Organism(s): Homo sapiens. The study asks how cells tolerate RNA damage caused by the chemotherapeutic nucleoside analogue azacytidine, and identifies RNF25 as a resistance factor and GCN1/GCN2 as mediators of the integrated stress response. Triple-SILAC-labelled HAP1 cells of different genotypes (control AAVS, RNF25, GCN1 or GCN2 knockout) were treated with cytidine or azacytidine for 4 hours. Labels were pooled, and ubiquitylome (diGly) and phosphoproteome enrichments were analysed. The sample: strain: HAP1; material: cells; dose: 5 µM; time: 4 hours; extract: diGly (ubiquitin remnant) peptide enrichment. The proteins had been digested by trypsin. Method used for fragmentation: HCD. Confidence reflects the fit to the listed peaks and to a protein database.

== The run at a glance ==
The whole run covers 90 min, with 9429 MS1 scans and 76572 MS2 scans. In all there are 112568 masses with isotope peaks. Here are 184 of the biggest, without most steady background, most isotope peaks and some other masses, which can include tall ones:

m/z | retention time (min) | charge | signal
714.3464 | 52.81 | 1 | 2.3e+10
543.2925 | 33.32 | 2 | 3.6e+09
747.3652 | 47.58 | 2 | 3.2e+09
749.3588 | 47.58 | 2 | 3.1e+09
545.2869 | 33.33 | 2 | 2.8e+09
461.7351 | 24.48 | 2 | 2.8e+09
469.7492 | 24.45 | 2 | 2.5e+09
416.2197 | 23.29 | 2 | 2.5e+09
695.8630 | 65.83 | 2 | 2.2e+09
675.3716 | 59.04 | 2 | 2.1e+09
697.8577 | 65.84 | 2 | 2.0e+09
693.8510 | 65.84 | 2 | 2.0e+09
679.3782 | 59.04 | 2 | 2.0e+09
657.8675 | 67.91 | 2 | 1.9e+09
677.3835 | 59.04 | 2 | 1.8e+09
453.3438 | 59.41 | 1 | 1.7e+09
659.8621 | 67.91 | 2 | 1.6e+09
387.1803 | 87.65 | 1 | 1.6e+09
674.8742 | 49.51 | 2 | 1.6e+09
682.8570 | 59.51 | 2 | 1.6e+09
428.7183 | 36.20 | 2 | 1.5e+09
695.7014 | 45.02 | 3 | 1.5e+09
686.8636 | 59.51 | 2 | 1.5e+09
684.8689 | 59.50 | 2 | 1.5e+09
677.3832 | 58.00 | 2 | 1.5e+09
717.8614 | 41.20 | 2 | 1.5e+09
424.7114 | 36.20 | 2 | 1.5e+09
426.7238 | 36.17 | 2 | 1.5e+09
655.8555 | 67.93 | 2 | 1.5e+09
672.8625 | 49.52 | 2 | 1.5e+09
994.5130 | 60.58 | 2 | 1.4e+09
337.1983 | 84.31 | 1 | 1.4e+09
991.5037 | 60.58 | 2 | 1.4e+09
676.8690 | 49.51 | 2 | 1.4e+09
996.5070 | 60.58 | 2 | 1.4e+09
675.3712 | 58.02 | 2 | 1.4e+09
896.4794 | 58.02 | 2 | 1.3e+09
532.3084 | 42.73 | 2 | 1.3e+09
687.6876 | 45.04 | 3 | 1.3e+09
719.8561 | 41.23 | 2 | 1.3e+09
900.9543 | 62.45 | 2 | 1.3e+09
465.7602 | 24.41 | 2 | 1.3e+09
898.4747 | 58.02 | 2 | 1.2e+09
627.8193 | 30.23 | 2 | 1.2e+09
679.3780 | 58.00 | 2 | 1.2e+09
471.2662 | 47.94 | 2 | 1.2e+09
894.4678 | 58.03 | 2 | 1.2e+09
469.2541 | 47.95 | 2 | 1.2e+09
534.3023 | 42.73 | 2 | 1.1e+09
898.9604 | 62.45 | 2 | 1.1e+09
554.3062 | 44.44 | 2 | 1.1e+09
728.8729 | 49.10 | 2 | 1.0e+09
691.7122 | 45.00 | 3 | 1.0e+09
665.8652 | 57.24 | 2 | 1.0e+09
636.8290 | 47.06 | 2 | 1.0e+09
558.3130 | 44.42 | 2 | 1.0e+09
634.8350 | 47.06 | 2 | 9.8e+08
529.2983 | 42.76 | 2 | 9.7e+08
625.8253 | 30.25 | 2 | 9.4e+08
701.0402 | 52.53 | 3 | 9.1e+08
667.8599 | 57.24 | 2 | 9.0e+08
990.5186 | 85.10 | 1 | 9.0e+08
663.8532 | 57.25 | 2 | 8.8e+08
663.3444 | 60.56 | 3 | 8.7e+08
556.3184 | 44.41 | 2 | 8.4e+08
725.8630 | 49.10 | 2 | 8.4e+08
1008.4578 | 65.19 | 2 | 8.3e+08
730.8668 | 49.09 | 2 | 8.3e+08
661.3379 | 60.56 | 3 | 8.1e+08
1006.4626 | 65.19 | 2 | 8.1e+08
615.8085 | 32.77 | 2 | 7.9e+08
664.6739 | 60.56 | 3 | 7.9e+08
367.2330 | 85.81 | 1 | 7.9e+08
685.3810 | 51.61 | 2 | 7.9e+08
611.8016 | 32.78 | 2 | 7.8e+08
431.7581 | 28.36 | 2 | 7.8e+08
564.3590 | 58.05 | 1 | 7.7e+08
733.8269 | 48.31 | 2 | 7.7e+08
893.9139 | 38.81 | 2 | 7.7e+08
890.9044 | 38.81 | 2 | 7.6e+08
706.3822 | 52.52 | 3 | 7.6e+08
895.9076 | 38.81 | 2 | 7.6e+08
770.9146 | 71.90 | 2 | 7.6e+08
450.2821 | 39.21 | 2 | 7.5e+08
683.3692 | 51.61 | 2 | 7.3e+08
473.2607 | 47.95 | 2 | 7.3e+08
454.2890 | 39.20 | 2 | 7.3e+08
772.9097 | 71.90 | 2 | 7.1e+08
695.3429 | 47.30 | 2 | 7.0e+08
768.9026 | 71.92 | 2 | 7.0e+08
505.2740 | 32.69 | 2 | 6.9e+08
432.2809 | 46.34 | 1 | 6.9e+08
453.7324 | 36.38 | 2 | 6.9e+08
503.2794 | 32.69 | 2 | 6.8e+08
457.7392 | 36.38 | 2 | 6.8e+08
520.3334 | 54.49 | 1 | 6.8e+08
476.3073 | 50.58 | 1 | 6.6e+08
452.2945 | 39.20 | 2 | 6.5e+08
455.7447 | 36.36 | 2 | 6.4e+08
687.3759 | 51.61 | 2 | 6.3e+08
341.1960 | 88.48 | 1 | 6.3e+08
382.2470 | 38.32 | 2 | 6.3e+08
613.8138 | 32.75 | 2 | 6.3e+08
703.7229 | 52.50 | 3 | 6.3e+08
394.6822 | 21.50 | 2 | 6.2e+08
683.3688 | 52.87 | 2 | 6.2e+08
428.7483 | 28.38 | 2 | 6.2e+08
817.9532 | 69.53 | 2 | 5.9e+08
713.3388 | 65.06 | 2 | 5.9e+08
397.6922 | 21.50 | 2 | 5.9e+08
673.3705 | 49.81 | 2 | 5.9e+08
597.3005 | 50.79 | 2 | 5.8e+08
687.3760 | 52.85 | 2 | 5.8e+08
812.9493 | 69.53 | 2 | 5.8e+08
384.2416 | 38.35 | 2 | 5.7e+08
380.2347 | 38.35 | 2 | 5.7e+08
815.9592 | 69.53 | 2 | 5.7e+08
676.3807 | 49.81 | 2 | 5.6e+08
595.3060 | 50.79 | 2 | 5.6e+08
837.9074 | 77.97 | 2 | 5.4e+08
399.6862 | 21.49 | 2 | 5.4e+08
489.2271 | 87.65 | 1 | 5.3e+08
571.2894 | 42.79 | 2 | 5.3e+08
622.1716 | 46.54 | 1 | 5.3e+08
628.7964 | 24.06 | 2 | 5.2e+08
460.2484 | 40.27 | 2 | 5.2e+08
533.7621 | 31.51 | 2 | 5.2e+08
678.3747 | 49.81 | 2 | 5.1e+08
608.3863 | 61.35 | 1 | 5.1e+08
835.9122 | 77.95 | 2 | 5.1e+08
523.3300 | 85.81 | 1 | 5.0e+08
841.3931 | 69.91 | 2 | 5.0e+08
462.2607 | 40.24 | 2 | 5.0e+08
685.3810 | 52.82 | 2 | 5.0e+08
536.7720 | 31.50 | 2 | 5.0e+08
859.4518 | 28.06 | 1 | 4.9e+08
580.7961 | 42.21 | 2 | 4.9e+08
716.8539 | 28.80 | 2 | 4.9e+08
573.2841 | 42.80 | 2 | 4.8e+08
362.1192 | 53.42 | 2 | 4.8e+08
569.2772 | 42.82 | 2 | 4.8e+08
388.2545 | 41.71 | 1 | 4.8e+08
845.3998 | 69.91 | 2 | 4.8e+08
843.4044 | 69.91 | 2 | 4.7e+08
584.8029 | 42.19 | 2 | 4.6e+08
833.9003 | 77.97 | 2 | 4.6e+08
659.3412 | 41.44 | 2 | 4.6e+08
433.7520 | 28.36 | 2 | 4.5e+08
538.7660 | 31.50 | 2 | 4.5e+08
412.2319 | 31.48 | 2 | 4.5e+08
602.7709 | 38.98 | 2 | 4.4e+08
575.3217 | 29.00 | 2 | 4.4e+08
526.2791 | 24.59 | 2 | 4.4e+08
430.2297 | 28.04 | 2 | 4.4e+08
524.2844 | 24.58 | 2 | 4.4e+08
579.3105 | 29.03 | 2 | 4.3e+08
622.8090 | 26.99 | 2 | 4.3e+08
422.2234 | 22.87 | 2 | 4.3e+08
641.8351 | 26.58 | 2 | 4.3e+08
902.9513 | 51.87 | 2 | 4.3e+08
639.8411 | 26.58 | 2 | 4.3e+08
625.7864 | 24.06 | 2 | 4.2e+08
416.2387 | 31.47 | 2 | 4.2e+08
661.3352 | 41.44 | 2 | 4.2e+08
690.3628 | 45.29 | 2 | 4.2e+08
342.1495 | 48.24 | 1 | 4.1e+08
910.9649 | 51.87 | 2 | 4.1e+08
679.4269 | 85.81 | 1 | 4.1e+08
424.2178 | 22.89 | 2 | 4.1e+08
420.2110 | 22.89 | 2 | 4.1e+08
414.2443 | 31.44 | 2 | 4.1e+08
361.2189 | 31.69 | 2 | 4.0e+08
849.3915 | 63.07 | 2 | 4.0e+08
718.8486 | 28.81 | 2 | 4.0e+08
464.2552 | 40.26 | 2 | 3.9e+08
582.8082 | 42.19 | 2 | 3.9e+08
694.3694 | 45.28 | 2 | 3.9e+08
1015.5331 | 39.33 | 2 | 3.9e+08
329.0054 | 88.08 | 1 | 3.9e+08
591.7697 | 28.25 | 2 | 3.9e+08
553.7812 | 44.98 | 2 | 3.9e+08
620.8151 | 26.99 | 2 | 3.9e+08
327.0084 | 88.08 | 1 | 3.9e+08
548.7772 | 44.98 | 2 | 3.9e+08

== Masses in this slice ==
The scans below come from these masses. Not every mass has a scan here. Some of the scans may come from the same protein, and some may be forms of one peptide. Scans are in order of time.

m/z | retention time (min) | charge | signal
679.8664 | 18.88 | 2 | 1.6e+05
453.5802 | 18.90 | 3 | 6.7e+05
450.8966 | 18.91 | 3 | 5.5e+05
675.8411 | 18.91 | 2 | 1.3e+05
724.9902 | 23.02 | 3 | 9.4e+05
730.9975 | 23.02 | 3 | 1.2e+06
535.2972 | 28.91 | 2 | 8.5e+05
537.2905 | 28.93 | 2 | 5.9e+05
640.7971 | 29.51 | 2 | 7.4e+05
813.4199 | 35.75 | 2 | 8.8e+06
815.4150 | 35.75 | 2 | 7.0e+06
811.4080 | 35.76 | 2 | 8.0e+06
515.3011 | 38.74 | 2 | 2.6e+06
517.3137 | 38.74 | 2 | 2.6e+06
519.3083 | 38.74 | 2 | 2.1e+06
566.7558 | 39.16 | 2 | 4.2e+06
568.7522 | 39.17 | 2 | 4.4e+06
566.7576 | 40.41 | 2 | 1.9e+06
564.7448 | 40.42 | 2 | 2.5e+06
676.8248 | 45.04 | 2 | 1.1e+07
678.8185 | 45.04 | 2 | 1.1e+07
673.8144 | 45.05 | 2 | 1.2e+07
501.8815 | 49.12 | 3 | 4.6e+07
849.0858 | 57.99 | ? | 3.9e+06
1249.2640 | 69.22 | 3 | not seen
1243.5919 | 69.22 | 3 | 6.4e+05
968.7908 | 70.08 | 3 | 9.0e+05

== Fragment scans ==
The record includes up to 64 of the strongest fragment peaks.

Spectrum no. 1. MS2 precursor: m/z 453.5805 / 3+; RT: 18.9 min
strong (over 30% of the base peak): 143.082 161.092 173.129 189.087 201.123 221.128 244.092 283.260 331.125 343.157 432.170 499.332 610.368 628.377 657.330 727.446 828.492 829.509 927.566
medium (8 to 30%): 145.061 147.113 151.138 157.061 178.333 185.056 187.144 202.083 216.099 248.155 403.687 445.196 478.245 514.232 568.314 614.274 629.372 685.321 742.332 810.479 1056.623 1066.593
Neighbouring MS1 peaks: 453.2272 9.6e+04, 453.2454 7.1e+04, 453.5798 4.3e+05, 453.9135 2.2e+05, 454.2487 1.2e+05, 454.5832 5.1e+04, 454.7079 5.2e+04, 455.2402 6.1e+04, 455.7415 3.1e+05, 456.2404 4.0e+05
Matched peaks: 151.138 (y1), 283.260 (y2), 499.332 (y4), 628.377 (y5), 727.446 (y6), 828.492 (y7), 927.566 (y8), 189.087 (b2), 432.170 (b4), 610.368 (y5-H2O), 810.479 (y7-H2O), 614.274 (b6-H2O), 161.092 (a2), 173.129 (VT-CO internal), 201.123 (VT internal), 202.083 (SN internal), 216.099 (NE-CO internal), 244.092 (NE internal), 248.155 (DK(+4) internal), 331.125 (SNE internal), 445.196 (VETD internal), 478.245 (ETDK(+4) internal)
Interpretation: TSNEVTVETDK(+4)K(+4) (confidence 99%)
Protein: Protein FAM114A2 (FAM114A2, Q9NRY5)

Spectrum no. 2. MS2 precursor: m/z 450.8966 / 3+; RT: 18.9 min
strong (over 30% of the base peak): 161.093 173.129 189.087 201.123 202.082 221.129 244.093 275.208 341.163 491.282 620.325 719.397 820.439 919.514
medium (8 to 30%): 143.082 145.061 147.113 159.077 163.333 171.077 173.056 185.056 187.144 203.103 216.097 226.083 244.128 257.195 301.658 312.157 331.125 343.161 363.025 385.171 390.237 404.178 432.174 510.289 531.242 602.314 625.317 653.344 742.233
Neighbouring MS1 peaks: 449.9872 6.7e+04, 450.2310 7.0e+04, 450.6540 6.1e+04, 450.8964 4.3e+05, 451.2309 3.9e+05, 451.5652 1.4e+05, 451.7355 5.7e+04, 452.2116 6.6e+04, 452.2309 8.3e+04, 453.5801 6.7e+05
Relative to scan 1, the neutral mass is about 8.05 Da lighter. Recurring here: that scan's b2 and b4. Moved by the same mass: scan 1's y2 to 275.208, y4 to 491.282, y5 to 620.325, y6 to 719.397, y7 to 820.439.
Matched peaks: 147.113 (y1), 275.208 (y2), 390.237 (y3), 491.282 (y4), 620.325 (y5), 719.397 (y6), 820.439 (y7), 919.514 (y8), 625.317 (y11^2), 189.087 (b2), 432.174 (b4), 531.242 (b5), 602.314 (y5-H2O), 301.658 (y5-H2O^2), 171.077 (b2-H2O), 161.093 (a2), 404.178 (a4), 173.129 (VT-CO internal), 201.123 (VT internal), 202.082 (SN internal), 216.097 (NE-CO internal), 226.083 (NE-H2O internal), 244.093 (NE internal), 244.128 (DK internal), 331.125 (SNE internal), 343.161 (NEV internal)
Interpretation: TSNEVTVETDKK (confidence 99%)
Protein: Protein FAM114A2 (FAM114A2, Q9NRY5)

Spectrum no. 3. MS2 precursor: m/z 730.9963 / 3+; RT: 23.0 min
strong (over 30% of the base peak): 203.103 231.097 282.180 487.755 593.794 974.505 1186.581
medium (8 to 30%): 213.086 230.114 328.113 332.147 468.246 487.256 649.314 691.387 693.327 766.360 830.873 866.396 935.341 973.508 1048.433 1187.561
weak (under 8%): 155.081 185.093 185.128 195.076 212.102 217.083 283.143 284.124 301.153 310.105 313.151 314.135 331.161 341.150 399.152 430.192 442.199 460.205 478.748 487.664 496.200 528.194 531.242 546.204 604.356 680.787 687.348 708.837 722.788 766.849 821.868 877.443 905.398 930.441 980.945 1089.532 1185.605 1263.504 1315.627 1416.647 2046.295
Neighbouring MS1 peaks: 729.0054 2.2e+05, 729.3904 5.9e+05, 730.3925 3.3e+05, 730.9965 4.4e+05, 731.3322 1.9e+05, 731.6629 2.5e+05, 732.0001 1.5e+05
Matched peaks: 185.128 (y1), 282.180 (y2), 468.246 (y4), 604.356 (y5), 691.387 (y6), 877.443 (y8), 974.505 (y9), 487.755 (y9^2), 1089.532 (y10), 1186.581 (y11), 593.794 (y11^2), 1315.627 (y12), 708.837 (y13^2), 766.360 (y14^2), 830.873 (y15^2), 866.396 (y16^2), 980.945 (y18^2), 231.097 (b2), 332.147 (b3), 460.205 (b4), 531.242 (b5), 478.748 (y9-H2O^2), 649.314 (y12-H2O^2), 821.868 (y15-H2O^2), 213.086 (b2-H2O), 314.135 (b3-H2O), 442.199 (b4-H2O), 203.103 (a2), 155.081 (PG internal), 212.102 (TQ-H2O internal), 217.083 (DT internal), 230.114 (TQ internal), 284.124 (PGE internal), 301.153 (TQA internal), 399.152 (DPGE internal), 430.192 (ETQA internal)
Interpretation: TETQAEDTEPDPGESK(+8)GEPR(+10) (confidence 99%)
Protein: CREB-binding protein (CREBBP, Q92793)

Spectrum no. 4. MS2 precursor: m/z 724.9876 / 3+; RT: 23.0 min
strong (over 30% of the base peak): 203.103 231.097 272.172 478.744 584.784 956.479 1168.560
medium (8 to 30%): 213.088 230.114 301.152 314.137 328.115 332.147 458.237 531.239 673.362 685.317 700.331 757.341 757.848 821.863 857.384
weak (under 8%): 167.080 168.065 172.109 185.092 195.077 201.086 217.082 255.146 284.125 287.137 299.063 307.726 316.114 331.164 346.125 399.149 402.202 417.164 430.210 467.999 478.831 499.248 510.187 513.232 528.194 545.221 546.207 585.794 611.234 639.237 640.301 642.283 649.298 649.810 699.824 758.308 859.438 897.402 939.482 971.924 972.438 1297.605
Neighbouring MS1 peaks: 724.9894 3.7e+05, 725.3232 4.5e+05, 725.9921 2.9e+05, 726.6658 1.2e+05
Against scan 3, this peptide measures about 18.03 Da lighter. The peaks in common include that scan's b2, b3 and b5. Moved by the same mass, divided by the ion's charge: scan 3's y6 to 673.362, y9 to 956.479, y9^2 to 478.744, y11 to 1168.560, y11^2 to 584.784.
Matched peaks: 272.172 (y2), 458.237 (y4), 673.362 (y6), 859.438 (y8), 956.479 (y9), 478.744 (y9^2), 1168.560 (y11), 584.784 (y11^2), 1297.605 (y12), 649.298 (y12^2), 699.824 (y13^2), 757.341 (y14^2), 821.863 (y15^2), 857.384 (y16^2), 971.924 (y18^2), 231.097 (b2), 332.147 (b3), 531.239 (b5), 255.146 (y2-NH3), 640.301 (y12-H2O^2), 213.088 (b2-H2O), 314.137 (b3-H2O), 513.232 (b5-H2O), 203.103 (a2), 201.086 (AE internal), 217.082 (DT internal), 230.114 (TQ internal), 284.125 (PGE internal), 301.152 (TQA internal), 316.114 (AED internal), 328.115 (EDT-H2O internal), 346.125 (EDT internal), 399.149 (DPGE internal), 417.164 (AEDT internal), 499.248 (PGESK internal), 700.331 (y13^2 M+1), 757.848 (y14^2 M+1)
Interpretation: TETQAEDTEPDPGESKGEPR (confidence 99%)
Protein: CREB-binding protein (CREBBP, Q92793)

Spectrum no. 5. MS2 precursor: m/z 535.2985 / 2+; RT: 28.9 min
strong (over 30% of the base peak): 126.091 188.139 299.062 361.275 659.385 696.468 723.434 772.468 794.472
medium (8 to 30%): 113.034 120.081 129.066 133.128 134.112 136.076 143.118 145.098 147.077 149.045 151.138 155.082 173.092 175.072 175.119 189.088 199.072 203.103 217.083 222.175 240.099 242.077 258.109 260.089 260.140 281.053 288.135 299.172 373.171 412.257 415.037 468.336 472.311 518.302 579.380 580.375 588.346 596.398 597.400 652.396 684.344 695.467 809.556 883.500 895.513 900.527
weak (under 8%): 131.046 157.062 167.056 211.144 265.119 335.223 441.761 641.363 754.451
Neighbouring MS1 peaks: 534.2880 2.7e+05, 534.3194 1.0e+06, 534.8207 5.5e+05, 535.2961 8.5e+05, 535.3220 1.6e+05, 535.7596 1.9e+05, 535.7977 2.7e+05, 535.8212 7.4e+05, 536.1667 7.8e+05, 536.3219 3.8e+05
Matched peaks: 151.138 (y1), 361.275 (y3), 652.396 (y5), 723.434 (y6), 794.472 (y7), 895.513 (y8), 175.072 (b2), 133.128 (y1-H2O), 134.112 (y1-NH3), 472.311 (y4-NH3), 157.062 (b2-H2O), 258.109 (b3-H2O), 147.077 (a2), 136.076 (imm. Y)
Interpretation: SSTAAYQPIK(+4) (confidence 99%)
Protein: RecQ-like DNA helicase BLM (BLM, P54132)

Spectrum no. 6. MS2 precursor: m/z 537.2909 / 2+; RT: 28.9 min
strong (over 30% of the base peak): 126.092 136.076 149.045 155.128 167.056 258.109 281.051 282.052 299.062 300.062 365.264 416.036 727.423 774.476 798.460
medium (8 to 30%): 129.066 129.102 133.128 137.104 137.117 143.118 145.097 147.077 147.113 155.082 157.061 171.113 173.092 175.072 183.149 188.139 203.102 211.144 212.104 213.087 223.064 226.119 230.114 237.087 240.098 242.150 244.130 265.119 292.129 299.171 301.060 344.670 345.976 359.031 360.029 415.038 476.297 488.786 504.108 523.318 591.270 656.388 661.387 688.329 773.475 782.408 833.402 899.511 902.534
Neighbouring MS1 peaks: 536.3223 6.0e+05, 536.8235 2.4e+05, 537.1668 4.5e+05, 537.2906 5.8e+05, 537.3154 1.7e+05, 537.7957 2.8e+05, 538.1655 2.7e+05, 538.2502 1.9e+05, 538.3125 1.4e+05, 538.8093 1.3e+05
Relative to scan 5, this peptide measures about 3.98 Da heavier. The peaks in common include that scan's b2. Moved by the same mass: that scan's y1 to 155.128, y3 to 365.264, y5 to 656.388, y6 to 727.423, y7 to 798.460.
Matched peaks: 155.128 (y1), 365.264 (y3), 656.388 (y5), 727.423 (y6), 798.460 (y7), 899.511 (y8), 175.072 (b2), 137.117 (y1-H2O), 476.297 (y4-NH3), 157.061 (b2-H2O), 258.109 (b3-H2O), 147.077 (a2), 226.119 (TAA-H2O internal), 244.130 (TAA internal), 136.076 (imm. Y)
Interpretation: SSTAAYQPIK(+8) (confidence 99%)
Protein: RecQ-like DNA helicase BLM (BLM, P54132)

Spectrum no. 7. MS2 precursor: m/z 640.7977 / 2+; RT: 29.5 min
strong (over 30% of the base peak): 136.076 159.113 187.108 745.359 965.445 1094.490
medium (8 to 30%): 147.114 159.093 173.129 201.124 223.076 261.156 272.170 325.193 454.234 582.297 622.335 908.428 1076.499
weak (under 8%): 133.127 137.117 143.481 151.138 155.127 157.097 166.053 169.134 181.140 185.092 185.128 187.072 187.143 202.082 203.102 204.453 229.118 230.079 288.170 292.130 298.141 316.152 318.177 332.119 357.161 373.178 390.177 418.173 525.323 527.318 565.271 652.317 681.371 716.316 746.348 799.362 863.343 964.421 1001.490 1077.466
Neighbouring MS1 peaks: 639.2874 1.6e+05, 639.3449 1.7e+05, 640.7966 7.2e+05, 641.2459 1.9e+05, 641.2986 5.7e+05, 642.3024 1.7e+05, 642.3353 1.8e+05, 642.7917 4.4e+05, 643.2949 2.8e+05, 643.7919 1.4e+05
Matched peaks: 181.140 (y1), 325.193 (y3), 454.234 (y4), 582.297 (y5), 745.359 (y6), 908.428 (y7), 965.445 (y8), 1094.490 (y9), 187.108 (b2), 316.152 (b3), 373.178 (b4), 565.271 (y5-NH3), 1077.466 (y9-NH3), 298.141 (b3-H2O), 159.113 (a2), 187.072 (EG internal), 201.124 (VE-CO internal), 229.118 (VE internal), 292.130 (YQ internal), 136.076 (imm. Y)
Interpretation: SVEGYYQESGR(+6) (confidence 99%)
Protein: RecQ-like DNA helicase BLM (BLM, P54132)

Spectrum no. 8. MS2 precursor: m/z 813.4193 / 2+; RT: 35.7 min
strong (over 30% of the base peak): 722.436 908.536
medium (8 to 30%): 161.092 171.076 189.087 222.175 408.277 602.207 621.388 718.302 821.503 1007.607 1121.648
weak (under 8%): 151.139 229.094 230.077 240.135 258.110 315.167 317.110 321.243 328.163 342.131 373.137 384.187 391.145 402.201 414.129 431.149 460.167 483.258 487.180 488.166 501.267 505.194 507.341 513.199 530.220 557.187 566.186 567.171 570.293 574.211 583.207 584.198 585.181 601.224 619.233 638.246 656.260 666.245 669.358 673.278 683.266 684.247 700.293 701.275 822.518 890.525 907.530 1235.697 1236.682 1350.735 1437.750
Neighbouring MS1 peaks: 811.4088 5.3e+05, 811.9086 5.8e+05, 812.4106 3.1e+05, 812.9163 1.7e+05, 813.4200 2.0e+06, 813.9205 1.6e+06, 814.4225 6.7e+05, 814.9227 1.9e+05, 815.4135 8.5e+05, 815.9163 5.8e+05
Matched peaks: 151.139 (y1), 222.175 (y2), 321.243 (y3), 408.277 (y4), 507.341 (y5), 621.388 (y6), 722.436 (y7), 821.503 (y8), 908.536 (y9), 1007.607 (y10), 1121.648 (y11), 1235.697 (y12), 1437.750 (y14), 189.087 (b2), 391.145 (b4), 505.194 (b5), 619.233 (b6), 718.302 (b7), 890.525 (y9-H2O), 171.076 (b2-H2O), 258.110 (b3-H2O), 373.137 (b4-H2O), 487.180 (b5-H2O), 488.166 (b5-NH3), 601.224 (b6-H2O), 602.207 (b6-NH3), 700.293 (b7-H2O), 701.275 (b7-NH3), 161.092 (a2), 229.094 (NN internal), 230.077 (DN internal), 315.167 (VTN internal), 317.110 (SDN internal), 328.163 (NNV internal), 402.201 (SVTN internal)
Interpretation: TSSDNNVSVTNVSVAK(+4) (confidence 99%)
Protein: RecQ-like DNA helicase BLM (BLM, P54132)

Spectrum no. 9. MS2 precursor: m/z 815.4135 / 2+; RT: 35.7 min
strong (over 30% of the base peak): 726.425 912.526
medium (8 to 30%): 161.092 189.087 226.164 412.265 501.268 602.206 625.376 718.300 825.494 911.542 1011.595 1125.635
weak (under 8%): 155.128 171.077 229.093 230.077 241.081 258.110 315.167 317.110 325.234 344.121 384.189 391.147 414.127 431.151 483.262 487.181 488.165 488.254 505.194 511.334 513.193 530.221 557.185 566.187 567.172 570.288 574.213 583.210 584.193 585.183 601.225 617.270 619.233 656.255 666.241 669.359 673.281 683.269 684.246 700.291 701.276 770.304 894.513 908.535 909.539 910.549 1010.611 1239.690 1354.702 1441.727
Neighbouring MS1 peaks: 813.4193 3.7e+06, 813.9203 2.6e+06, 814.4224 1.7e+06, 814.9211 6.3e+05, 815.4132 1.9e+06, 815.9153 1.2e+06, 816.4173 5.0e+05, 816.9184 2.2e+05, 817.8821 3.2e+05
Against scan 8, the neutral mass is about 3.99 Da heavier. Shared peaks include scan 8's b2, b4, b5, b6 and b7. Shifted by that mass: that scan's y1 to 155.128, y2 to 226.164, y3 to 325.234, y4 to 412.265, y5 to 511.334.
Matched peaks: 155.128 (y1), 226.164 (y2), 325.234 (y3), 412.265 (y4), 511.334 (y5), 625.376 (y6), 726.425 (y7), 825.494 (y8), 912.526 (y9), 1011.595 (y10), 1125.635 (y11), 1239.690 (y12), 1354.702 (y13), 1441.727 (y14), 189.087 (b2), 391.147 (b4), 505.194 (b5), 619.233 (b6), 718.300 (b7), 894.513 (y9-H2O), 171.077 (b2-H2O), 258.110 (b3-H2O), 487.181 (b5-H2O), 488.165 (b5-NH3), 601.225 (b6-H2O), 602.206 (b6-NH3), 700.291 (b7-H2O), 701.276 (b7-NH3), 161.092 (a2), 229.093 (NN internal), 230.077 (DN internal), 315.167 (VTN internal), 317.110 (SDN internal), 344.121 (DNN internal), 431.151 (SDNN internal)
Interpretation: TSSDNNVSVTNVSVAK(+8) (confidence 99%)
Protein: RecQ-like DNA helicase BLM (BLM, P54132)

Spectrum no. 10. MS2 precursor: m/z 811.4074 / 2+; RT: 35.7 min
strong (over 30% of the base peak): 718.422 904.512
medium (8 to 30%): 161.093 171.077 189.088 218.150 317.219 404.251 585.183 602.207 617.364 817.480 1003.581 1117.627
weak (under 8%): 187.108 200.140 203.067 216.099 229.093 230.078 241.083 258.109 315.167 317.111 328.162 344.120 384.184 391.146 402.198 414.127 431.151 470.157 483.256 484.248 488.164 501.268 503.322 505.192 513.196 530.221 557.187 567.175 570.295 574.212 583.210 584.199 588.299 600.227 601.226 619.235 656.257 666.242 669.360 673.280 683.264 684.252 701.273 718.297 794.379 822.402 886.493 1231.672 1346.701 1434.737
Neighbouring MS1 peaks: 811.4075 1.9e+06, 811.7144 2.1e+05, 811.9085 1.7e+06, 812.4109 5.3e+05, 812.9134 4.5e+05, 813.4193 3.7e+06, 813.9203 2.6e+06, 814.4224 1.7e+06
Against scan 8, this peptide measures about 4.02 Da lighter. Recurring here: scan 8's b2, b4, b5, b6 and b7. Moved by the same mass: that scan's y2 to 218.150, y3 to 317.219, y4 to 404.251, y5 to 503.322, y6 to 617.364.
Matched peaks: 218.150 (y2), 317.219 (y3), 404.251 (y4), 503.322 (y5), 617.364 (y6), 817.480 (y8), 904.512 (y9), 1003.581 (y10), 1117.627 (y11), 1231.672 (y12), 1346.701 (y13), 189.088 (b2), 391.146 (b4), 505.192 (b5), 619.235 (b6), 718.297 (b7), 200.140 (y2-H2O), 886.493 (y9-H2O), 171.077 (b2-H2O), 258.109 (b3-H2O), 488.164 (b5-NH3), 601.226 (b6-H2O), 602.207 (b6-NH3), 701.273 (b7-NH3), 161.093 (a2), 187.108 (VS internal), 203.067 (SD internal), 216.099 (TN internal), 229.093 (NN internal), 230.078 (DN internal), 315.167 (VTN internal), 317.111 (SDN internal), 328.162 (NNV internal), 344.120 (DNN internal), 402.198 (SVTN internal), 431.151 (SDNN internal)
Interpretation: TSSDNNVSVTNVSVAK (confidence 99%)
Protein: RecQ-like DNA helicase BLM (BLM, P54132)

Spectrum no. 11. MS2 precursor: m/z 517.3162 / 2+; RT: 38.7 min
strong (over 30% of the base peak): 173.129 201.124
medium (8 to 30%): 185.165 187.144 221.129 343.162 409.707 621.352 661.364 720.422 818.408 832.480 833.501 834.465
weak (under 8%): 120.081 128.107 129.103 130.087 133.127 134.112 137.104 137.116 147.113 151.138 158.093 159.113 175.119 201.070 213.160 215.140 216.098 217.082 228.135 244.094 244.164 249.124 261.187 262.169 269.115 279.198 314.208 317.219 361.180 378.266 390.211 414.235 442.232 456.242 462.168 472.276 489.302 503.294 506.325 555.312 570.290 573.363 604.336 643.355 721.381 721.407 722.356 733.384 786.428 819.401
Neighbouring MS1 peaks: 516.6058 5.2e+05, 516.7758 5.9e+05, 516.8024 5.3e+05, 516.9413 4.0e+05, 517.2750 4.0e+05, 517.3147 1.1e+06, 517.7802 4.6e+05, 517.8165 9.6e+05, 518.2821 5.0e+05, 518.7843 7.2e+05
Matched peaks: 151.138 (y1), 279.198 (y2), 378.266 (y3), 506.325 (y4), 621.352 (y5), 720.422 (y6), 833.501 (y7), 201.124 (b2), 314.208 (b3), 133.127 (y1-H2O), 134.112 (y1-NH3), 261.187 (y2-H2O), 262.169 (y2-NH3), 489.302 (y4-NH3), 173.129 (a2), 185.165 (IV-CO internal), 213.160 (IV internal), 216.098 (DQ-CO internal), 228.135 (QV internal), 244.094 (DQ internal), 343.162 (VDQ internal), 442.232 (VDQV internal)
Interpretation: SLIVDQVQK(+4) (confidence 99%)
Protein: RecQ-like DNA helicase BLM (BLM, P54132)

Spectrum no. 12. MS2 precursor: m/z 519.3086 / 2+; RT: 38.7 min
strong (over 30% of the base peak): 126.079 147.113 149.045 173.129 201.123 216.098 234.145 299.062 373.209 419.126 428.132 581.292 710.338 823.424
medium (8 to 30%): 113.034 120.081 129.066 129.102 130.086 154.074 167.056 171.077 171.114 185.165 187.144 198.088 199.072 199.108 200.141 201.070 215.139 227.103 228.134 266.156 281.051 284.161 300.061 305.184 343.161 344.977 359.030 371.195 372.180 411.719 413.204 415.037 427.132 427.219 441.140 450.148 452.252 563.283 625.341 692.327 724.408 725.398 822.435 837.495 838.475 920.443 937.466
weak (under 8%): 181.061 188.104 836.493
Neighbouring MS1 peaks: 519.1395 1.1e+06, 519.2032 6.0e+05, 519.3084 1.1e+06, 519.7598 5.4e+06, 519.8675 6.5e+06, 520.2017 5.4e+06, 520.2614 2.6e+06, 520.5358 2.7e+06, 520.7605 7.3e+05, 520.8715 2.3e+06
Matched peaks: 625.341 (y5), 724.408 (y6), 837.495 (y7), 201.123 (b2), 266.156 (y2-NH3), 173.129 (a2)
Interpretation: SLIVDQVQK(+8) (confidence 40%)
Protein: RecQ-like DNA helicase BLM (BLM, P54132), if the peptide is right

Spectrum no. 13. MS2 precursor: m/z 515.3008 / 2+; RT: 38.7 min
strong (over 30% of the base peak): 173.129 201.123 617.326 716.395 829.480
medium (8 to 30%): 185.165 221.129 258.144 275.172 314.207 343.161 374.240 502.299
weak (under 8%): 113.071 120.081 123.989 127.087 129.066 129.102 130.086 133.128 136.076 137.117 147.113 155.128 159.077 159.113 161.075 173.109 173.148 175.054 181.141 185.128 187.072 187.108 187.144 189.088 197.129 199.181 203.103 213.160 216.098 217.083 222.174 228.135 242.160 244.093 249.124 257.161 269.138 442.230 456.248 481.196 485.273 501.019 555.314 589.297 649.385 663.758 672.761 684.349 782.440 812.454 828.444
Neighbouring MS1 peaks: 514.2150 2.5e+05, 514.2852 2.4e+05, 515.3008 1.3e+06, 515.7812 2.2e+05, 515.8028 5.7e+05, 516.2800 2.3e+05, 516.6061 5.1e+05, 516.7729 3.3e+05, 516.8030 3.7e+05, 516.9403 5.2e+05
Against scan 11, this peptide measures about 4.03 Da lighter. Shared peaks include that scan's b2 and b3. Moved by the same mass: that scan's y1 to 147.113, y2 to 275.172, y3 to 374.240, y4 to 502.299, y5 to 617.326.
Matched peaks: 147.113 (y1), 275.172 (y2), 374.240 (y3), 502.299 (y4), 617.326 (y5), 716.395 (y6), 829.480 (y7), 201.123 (b2), 314.207 (b3), 129.102 (y1-H2O), 130.086 (y1-NH3), 257.161 (y2-H2O), 258.144 (y2-NH3), 485.273 (y4-NH3), 812.454 (y7-NH3), 173.129 (a2), 185.165 (IV-CO internal), 213.160 (IV internal), 216.098 (DQ-CO internal), 228.135 (QV internal), 244.093 (DQ internal), 343.161 (VDQ internal), 442.230 (VDQV internal), 456.248 (IVDQ internal)
Interpretation: SLIVDQVQK (confidence 99%)
Protein: RecQ-like DNA helicase BLM (BLM, P54132)

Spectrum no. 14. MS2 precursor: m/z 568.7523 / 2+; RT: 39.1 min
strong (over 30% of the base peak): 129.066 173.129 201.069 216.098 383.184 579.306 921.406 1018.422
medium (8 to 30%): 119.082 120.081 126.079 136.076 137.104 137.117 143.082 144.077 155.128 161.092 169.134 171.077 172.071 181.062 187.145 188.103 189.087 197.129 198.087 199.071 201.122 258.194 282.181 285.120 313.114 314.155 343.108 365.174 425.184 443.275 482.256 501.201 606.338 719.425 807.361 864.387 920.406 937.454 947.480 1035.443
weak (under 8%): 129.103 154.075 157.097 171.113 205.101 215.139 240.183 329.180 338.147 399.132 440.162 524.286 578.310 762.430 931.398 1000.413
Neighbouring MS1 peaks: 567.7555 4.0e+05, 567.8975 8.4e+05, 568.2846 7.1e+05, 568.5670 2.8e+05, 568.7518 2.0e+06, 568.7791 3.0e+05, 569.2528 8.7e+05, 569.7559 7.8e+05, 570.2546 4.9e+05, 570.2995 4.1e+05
Matched peaks: 155.128 (y1), 383.184 (y2), 482.256 (y3), 579.306 (y4), 807.361 (y5), 864.387 (y6), 921.406 (y7), 1035.443 (y8), 216.098 (b2), 137.117 (y1-H2O), 365.174 (y2-H2O), 1018.422 (y8-NH3), 198.087 (b2-H2O), 199.071 (b2-NH3), 313.114 (b4-NH3), 188.103 (a2), 144.077 (NG-CO internal), 169.134 (PV-CO internal), 172.071 (NG internal), 197.129 (PV internal), 343.108 (GGC[+125.0477] internal), 425.184 (C[+125.0477]PV internal), 440.162 (GGC[+125.0477]P internal)
Interpretation: TNGGC[+125.0477]PVC[+125.0477]K[+8.0142] (confidence 90%)
Protein: CREB-binding protein (CREBBP, Q92793)

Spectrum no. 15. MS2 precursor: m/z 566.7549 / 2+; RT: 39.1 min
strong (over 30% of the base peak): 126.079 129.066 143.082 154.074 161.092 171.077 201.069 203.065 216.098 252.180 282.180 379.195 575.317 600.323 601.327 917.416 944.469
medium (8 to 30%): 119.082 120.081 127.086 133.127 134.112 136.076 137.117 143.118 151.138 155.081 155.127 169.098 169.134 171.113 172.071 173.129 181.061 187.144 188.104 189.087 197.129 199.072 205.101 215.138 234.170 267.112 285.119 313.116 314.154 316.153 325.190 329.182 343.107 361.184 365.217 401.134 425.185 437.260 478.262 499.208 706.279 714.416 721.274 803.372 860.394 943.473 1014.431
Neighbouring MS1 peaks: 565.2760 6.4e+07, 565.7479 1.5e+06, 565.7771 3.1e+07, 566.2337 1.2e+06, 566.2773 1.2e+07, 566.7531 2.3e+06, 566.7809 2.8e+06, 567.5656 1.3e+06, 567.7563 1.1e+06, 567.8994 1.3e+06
Compared with scan 14, this peptide measures about 3.99 Da lighter. Shared peaks include that scan's b2. Moved by the same mass: that scan's y1 to 151.138, y2 to 379.195, y3 to 478.262, y4 to 575.317, y5 to 803.372.
Matched peaks: 151.138 (y1), 379.195 (y2), 478.262 (y3), 575.317 (y4), 803.372 (y5), 860.394 (y6), 917.416 (y7), 216.098 (b2), 133.127 (y1-H2O), 134.112 (y1-NH3), 361.184 (y2-H2O), 1014.431 (y8-NH3), 199.072 (b2-NH3), 313.116 (b4-NH3), 188.104 (a2), 343.107 (GGC[+125.0477] internal), 425.185 (C[+125.0477]PV internal)
Interpretation: TNGGC[+125.0477]PVC[+125.0477]K[+4.0251] (confidence 90%)
Protein: CREB-binding protein (CREBBP, Q92793)

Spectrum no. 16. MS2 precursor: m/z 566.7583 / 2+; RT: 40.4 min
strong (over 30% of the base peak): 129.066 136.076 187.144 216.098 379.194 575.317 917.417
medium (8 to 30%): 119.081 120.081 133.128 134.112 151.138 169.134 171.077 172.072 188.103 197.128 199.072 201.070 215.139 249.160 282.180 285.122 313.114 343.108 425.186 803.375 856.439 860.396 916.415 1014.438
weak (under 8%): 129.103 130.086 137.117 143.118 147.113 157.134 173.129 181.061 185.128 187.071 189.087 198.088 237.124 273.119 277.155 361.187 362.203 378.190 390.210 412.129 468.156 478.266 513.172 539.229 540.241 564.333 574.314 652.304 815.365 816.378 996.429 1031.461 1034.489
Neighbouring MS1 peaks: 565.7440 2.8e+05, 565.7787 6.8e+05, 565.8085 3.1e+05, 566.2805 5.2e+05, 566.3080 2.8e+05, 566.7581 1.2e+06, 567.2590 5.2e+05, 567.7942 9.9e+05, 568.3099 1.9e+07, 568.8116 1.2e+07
The same precursor as scan 15. Recurring here: that scan's b2, y1, y2, y3, y4, y5, y6 and y7.
Matched peaks: 151.138 (y1), 379.194 (y2), 478.266 (y3), 575.317 (y4), 803.375 (y5), 860.396 (y6), 917.417 (y7), 1031.461 (y8), 216.098 (b2), 273.119 (b3), 133.128 (y1-H2O), 134.112 (y1-NH3), 361.187 (y2-H2O), 1014.438 (y8-NH3), 198.088 (b2-H2O), 199.072 (b2-NH3), 313.114 (b4-NH3), 188.103 (a2), 169.134 (PV-CO internal), 172.072 (NG internal), 197.128 (PV internal), 343.108 (GGC[+125.0477] internal), 425.186 (C[+125.0477]PV internal)
Interpretation: TNGGC[+125.0477]PVC[+125.0477]K[+4.0251] (confidence 90%)
Protein: CREB-binding protein (CREBBP, Q92793)

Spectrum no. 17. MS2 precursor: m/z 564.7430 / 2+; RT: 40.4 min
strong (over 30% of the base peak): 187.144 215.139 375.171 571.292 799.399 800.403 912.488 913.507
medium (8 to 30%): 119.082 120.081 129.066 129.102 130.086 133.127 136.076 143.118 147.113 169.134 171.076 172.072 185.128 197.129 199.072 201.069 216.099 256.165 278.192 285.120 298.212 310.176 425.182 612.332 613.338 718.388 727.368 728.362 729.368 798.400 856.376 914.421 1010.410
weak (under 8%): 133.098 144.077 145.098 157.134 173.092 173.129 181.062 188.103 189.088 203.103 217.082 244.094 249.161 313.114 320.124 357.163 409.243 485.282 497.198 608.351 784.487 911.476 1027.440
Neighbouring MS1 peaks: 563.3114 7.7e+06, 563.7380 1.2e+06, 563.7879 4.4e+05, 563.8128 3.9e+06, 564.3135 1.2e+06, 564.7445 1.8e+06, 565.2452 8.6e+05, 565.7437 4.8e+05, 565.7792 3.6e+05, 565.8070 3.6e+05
Relative to scan 15, this peptide measures about 4.02 Da lighter. Recurring here: scan 15's b2. Moved by the same mass: that scan's y1 to 147.113, y2 to 375.171, y4 to 571.292, y6 to 856.376.
Matched peaks: 147.113 (y1), 375.171 (y2), 571.292 (y4), 856.376 (y6), 1027.440 (y8), 216.099 (b2), 129.102 (y1-H2O), 130.086 (y1-NH3), 357.163 (y2-H2O), 1010.410 (y8-NH3), 199.072 (b2-NH3), 313.114 (b4-NH3), 188.103 (a2)
Interpretation: TNGGC[+125.0477]PVC[+125.0477]K (confidence 90%)
Protein: CREB-binding protein (CREBBP, Q92793)

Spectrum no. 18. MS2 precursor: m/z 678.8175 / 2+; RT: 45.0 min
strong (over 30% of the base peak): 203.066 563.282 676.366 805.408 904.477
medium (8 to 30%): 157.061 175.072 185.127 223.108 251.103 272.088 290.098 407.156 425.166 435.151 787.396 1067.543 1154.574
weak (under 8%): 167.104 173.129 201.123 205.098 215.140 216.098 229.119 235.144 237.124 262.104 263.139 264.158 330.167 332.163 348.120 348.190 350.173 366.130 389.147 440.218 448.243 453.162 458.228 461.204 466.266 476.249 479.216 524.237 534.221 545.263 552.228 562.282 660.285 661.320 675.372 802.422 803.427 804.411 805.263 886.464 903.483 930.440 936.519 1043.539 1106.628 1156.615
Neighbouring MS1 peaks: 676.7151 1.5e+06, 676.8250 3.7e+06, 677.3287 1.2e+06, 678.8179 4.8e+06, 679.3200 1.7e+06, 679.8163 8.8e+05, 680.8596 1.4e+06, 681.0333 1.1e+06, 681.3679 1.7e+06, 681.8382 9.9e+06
Matched peaks: 185.127 (y1), 348.190 (y2), 476.249 (y3), 563.282 (y4), 676.366 (y5), 805.408 (y6), 904.477 (y7), 1067.543 (y8), 1154.574 (y9), 203.066 (b2), 290.098 (b3), 453.162 (b4), 552.228 (b5), 787.396 (y6-H2O), 886.464 (y7-H2O), 272.088 (b3-H2O), 435.151 (b4-H2O), 534.221 (b5-H2O), 175.072 (a2), 262.104 (a3), 425.166 (a4), 524.237 (a5), 173.129 (LS-CO internal), 201.123 (LS internal), 216.098 (SQ internal), 223.108 (SY-CO internal), 229.119 (VE internal), 235.144 (YV-CO internal), 251.103 (SY internal), 263.139 (YV internal), 330.167 (ELS internal), 332.163 (SYV-H2O internal), 348.120 (DSY-H2O internal), 350.173 (SYV internal), 366.130 (DSY internal), 458.228 (ELSQ internal), 479.216 (SYVE internal)
Interpretation: SDSYVELSQYR(+10) (confidence 99%)
Protein: Nuclear cap-binding protein subunit 2 (NCBP2, P52298)

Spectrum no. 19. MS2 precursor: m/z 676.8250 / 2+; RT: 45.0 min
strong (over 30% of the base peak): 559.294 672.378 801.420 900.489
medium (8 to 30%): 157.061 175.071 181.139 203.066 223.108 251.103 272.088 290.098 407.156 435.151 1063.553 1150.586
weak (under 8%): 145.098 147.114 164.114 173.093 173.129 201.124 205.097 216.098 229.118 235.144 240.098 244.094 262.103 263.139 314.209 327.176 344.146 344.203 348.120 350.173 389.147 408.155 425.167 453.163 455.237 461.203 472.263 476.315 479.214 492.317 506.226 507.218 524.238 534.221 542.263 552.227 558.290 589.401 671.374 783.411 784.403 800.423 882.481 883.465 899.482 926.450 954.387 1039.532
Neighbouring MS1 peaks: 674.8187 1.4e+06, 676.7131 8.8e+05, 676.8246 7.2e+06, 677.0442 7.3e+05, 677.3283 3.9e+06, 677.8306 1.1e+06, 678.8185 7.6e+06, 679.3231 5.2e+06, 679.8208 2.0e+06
Compared with scan 18, this peptide measures about 3.98 Da lighter. Shared peaks include that scan's b2, b3, b4 and b5. Moved by the same mass: scan 18's y1 to 181.139, y2 to 344.203, y3 to 472.263, y4 to 559.294, y5 to 672.378.
Matched peaks: 181.139 (y1), 344.203 (y2), 472.263 (y3), 559.294 (y4), 672.378 (y5), 801.420 (y6), 900.489 (y7), 1063.553 (y8), 1150.586 (y9), 203.066 (b2), 290.098 (b3), 453.163 (b4), 552.227 (b5), 164.114 (y1-NH3), 327.176 (y2-NH3), 455.237 (y3-NH3), 542.263 (y4-NH3), 783.411 (y6-H2O), 882.481 (y7-H2O), 883.465 (y7-NH3), 272.088 (b3-H2O), 435.151 (b4-H2O), 534.221 (b5-H2O), 175.071 (a2), 262.103 (a3), 425.167 (a4), 524.238 (a5), 173.129 (LS-CO internal), 201.124 (LS internal), 216.098 (SQ internal), 223.108 (SY-CO internal), 229.118 (VE internal), 235.144 (YV-CO internal), 251.103 (SY internal), 263.139 (YV internal), 350.173 (SYV internal), 479.214 (SYVE internal)
Interpretation: SDSYVELSQYR(+6) (confidence 99%)
Protein: Nuclear cap-binding protein subunit 2 (NCBP2, P52298)

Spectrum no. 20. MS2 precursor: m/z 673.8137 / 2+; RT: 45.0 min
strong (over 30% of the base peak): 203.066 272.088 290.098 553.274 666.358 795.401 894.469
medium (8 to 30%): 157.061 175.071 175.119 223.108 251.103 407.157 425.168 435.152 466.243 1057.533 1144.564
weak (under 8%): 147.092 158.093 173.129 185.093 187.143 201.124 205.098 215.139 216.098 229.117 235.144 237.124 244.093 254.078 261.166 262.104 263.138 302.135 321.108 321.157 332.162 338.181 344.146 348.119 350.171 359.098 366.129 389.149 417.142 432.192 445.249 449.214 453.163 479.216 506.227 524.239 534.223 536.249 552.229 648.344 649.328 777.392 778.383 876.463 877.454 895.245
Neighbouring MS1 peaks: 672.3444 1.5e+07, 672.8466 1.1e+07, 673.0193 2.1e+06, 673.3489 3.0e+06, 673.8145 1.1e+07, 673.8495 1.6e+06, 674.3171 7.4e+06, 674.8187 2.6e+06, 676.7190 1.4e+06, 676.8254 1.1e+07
Compared with scan 19, this peptide measures about 6.02 Da lighter. The peaks in common include scan 19's b2, b3, b4 and b5. Moved by the same mass: that scan's y1 to 175.119, y2 to 338.181, y3 to 466.243, y4 to 553.274, y5 to 666.358.
Matched peaks: 175.119 (y1), 338.181 (y2), 466.243 (y3), 553.274 (y4), 666.358 (y5), 795.401 (y6), 894.469 (y7), 1057.533 (y8), 1144.564 (y9), 203.066 (b2), 290.098 (b3), 453.163 (b4), 552.229 (b5), 158.093 (y1-NH3), 321.157 (y2-NH3), 449.214 (y3-NH3), 536.249 (y4-NH3), 648.344 (y5-H2O), 649.328 (y5-NH3), 777.392 (y6-H2O), 876.463 (y7-H2O), 272.088 (b3-H2O), 435.152 (b4-H2O), 534.223 (b5-H2O), 175.071 (a2), 262.104 (a3), 425.168 (a4), 524.239 (a5), 173.129 (LS-CO internal), 201.124 (LS internal), 216.098 (SQ internal), 223.108 (SY-CO internal), 229.117 (VE internal), 235.144 (YV-CO internal), 251.103 (SY internal), 263.138 (YV internal), 332.162 (SYV-H2O internal), 348.119 (DSY-H2O internal), 350.171 (SYV internal), 366.129 (DSY internal), 479.216 (SYVE internal)
Interpretation: SDSYVELSQYR (confidence 99%)
Protein: Nuclear cap-binding protein subunit 2 (NCBP2, P52298)

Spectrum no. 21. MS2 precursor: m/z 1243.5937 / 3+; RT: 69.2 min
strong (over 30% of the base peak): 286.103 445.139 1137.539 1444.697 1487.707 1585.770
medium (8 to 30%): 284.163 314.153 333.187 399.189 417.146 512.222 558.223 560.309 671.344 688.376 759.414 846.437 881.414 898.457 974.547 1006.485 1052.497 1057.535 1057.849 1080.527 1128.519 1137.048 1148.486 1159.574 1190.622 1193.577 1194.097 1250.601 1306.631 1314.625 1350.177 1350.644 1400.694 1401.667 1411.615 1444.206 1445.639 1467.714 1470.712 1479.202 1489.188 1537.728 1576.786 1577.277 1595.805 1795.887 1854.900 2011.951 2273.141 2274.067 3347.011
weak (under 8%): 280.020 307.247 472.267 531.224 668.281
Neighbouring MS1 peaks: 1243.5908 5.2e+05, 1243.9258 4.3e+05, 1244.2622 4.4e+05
Matched peaks: 333.187 (y3), 560.309 (y5), 688.376 (y6), 759.414 (y7), 846.437 (y8), 974.547 (y9), 1190.622 (y11), 1467.714 (y13), 1595.805 (y14), 1795.887 (y16), 898.457 (y16^2), 2011.951 (y18), 1006.485 (y18^2), 1137.048 (y20^2), 1193.577 (y21^2), 1250.601 (y22^2), 1314.625 (y23^2), 1350.177 (y24^2), 1400.694 (y25^2), 1444.206 (y26^2), 1487.707 (y27^2), 1585.770 (y29^2), 445.139 (b3), 558.223 (b4), 671.344 (y6-NH3), 1128.519 (y20-NH3^2), 1479.202 (y27-NH3^2), 1576.786 (y29-H2O^2), 1577.277 (y29-NH3^2), 417.146 (a3), 284.163 (PVS internal), 1444.697 (y26^2 M+1)
Interpretation: TDC[+125.0477]LPVSSTAQNINFSESIQNYTDKSAQNLASR picked at isotope +1 (confidence 90%)
Protein: RecQ-like DNA helicase BLM (BLM, P54132)

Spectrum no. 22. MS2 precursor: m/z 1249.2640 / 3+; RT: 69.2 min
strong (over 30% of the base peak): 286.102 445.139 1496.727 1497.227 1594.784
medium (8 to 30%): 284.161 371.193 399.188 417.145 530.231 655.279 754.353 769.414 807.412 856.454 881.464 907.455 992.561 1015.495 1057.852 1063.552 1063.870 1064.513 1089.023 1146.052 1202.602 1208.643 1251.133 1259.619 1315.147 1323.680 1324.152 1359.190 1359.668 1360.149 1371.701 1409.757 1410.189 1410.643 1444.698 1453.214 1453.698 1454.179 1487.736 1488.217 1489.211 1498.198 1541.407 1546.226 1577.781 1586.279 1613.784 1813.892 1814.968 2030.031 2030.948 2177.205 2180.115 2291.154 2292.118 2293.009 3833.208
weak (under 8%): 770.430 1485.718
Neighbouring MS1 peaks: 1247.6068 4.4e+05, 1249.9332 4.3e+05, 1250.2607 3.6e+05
Matched peaks: 769.414 (y7), 856.454 (y8), 992.561 (y9), 1208.643 (y11), 1371.701 (y12), 1485.718 (y13), 1613.784 (y14), 807.412 (y14^2), 1813.892 (y16), 907.455 (y16^2), 2030.031 (y18), 1015.495 (y18^2), 1089.023 (y19^2), 1146.052 (y20^2), 1202.602 (y21^2), 1259.619 (y22^2), 1359.190 (y24^2), 1453.214 (y26^2), 1496.727 (y27^2), 1546.226 (y28^2), 1594.784 (y29^2), 445.139 (b3), 655.279 (b5), 754.353 (b6), 1489.211 (b26^2), 1315.147 (y23-NH3^2), 1444.698 (y26-NH3^2), 1487.736 (y27-H2O^2), 1488.217 (y27-NH3^2), 1586.279 (y29-NH3^2), 417.145 (a3), 284.161 (PVS internal), 371.193 (PVSS internal), 1497.227 (y27^2 M+1)
Interpretation: TDC[+125.0477]LPVSSTAQNINFSESIQNYTDK[+8.0142]SAQNLASR[+10.0083] (confidence 90%)
Protein: RecQ-like DNA helicase BLM (BLM, P54132)

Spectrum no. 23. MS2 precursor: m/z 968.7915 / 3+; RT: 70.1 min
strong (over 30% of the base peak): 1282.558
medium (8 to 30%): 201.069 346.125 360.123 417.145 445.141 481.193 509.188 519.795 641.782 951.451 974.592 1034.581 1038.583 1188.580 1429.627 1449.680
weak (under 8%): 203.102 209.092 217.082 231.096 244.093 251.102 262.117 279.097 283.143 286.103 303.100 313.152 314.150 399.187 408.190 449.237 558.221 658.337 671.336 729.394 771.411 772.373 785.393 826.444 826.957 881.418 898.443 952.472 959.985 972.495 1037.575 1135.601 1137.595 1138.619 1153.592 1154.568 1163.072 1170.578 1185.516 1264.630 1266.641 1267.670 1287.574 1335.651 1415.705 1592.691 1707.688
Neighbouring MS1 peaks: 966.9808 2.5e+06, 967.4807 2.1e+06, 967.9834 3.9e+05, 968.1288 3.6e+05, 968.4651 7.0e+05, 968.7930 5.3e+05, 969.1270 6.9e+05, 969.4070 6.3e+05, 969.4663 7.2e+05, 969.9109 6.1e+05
Compared with scan 22, the neutral mass is about 841.42 Da lighter. Shared peaks include that scan's b3. Moved by the same mass: that scan's y14 to 772.373 (y6 here), y16 to 972.495 (y8 here).
Matched peaks: 772.373 (y6), 972.495 (y8), 1188.580 (y10), 1335.651 (y11), 1449.680 (y12), 217.082 (b2), 445.141 (b3), 558.221 (b4), 314.150 (y5-NH3^2), 1170.578 (y10-H2O), 417.145 (a3)
Interpretation: TDC[+125.0477]LPVSSTAQNINFSESIQNYTDK[+4.0251] (confidence 90%)
Protein: RecQ-like DNA helicase BLM (BLM, P54132)

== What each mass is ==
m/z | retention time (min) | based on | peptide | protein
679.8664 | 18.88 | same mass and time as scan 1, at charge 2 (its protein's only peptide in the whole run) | TSNEVTVETDK(+4)K(+4) | FAM114A2 (rests on one peptide)
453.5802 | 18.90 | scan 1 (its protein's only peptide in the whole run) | TSNEVTVETDK(+4)K(+4) | FAM114A2 (rests on one peptide)
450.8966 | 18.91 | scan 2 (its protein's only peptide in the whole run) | TSNEVTVETDKK | FAM114A2 (rests on one peptide)
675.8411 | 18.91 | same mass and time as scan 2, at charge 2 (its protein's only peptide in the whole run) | TSNEVTVETDKK | FAM114A2 (rests on one peptide)
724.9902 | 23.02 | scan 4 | TETQAEDTEPDPGESKGEPR | CREBBP
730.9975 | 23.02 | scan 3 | TETQAEDTEPDPGESK(+8)GEPR(+10) | CREBBP
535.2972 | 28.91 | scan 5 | SSTAAYQPIK(+4) | BLM
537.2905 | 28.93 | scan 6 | SSTAAYQPIK(+8) | BLM
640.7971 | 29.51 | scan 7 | SVEGYYQESGR(+6) | BLM
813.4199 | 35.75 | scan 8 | TSSDNNVSVTNVSVAK(+4) | BLM
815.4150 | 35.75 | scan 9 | TSSDNNVSVTNVSVAK(+8) | BLM
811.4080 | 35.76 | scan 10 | TSSDNNVSVTNVSVAK | BLM
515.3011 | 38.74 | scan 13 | SLIVDQVQK | BLM
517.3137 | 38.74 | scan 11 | SLIVDQVQK(+4) | BLM
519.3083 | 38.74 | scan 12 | SLIVDQVQK(+8) (only a guess) | BLM, if the peptide is right
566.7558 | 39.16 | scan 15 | TNGGC[+125.0477]PVC[+125.0477]K[+4.0251] | CREBBP
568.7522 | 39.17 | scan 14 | TNGGC[+125.0477]PVC[+125.0477]K[+8.0142] | CREBBP
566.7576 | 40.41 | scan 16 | TNGGC[+125.0477]PVC[+125.0477]K[+4.0251] | CREBBP
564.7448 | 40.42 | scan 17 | TNGGC[+125.0477]PVC[+125.0477]K | CREBBP
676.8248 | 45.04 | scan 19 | SDSYVELSQYR(+6) | NCBP2
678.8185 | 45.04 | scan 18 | SDSYVELSQYR(+10) | NCBP2
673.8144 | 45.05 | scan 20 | SDSYVELSQYR | NCBP2
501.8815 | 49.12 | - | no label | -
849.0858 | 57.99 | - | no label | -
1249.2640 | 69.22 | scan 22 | TDC[+125.0477]LPVSSTAQNINFSESIQNYTDK[+8.0142]SAQNLASR[+10.0083] | BLM
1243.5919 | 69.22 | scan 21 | TDC[+125.0477]LPVSSTAQNINFSESIQNYTDKSAQNLASR picked at isotope +1 | BLM
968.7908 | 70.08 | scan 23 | TDC[+125.0477]LPVSSTAQNINFSESIQNYTDK[+4.0251] | BLM

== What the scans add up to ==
- Scans 3, 4, 14, 15, 16 and 17: 2 peptides of CREB-binding protein (CREBBP, Q92793). These scans cover residues 999-1018 and 1812-1820 of its 2442 residues.
- Scans 5, 6, 7, 8, 9, 10, 11, 13, 21, 22 and 23: 6 peptides of RecQ-like DNA helicase BLM (BLM, P54132). These scans cover residues 41-56, 579-588, 605-637, 718-726 and 969-979 of its 1417 residues. Scan 12 may belong here too.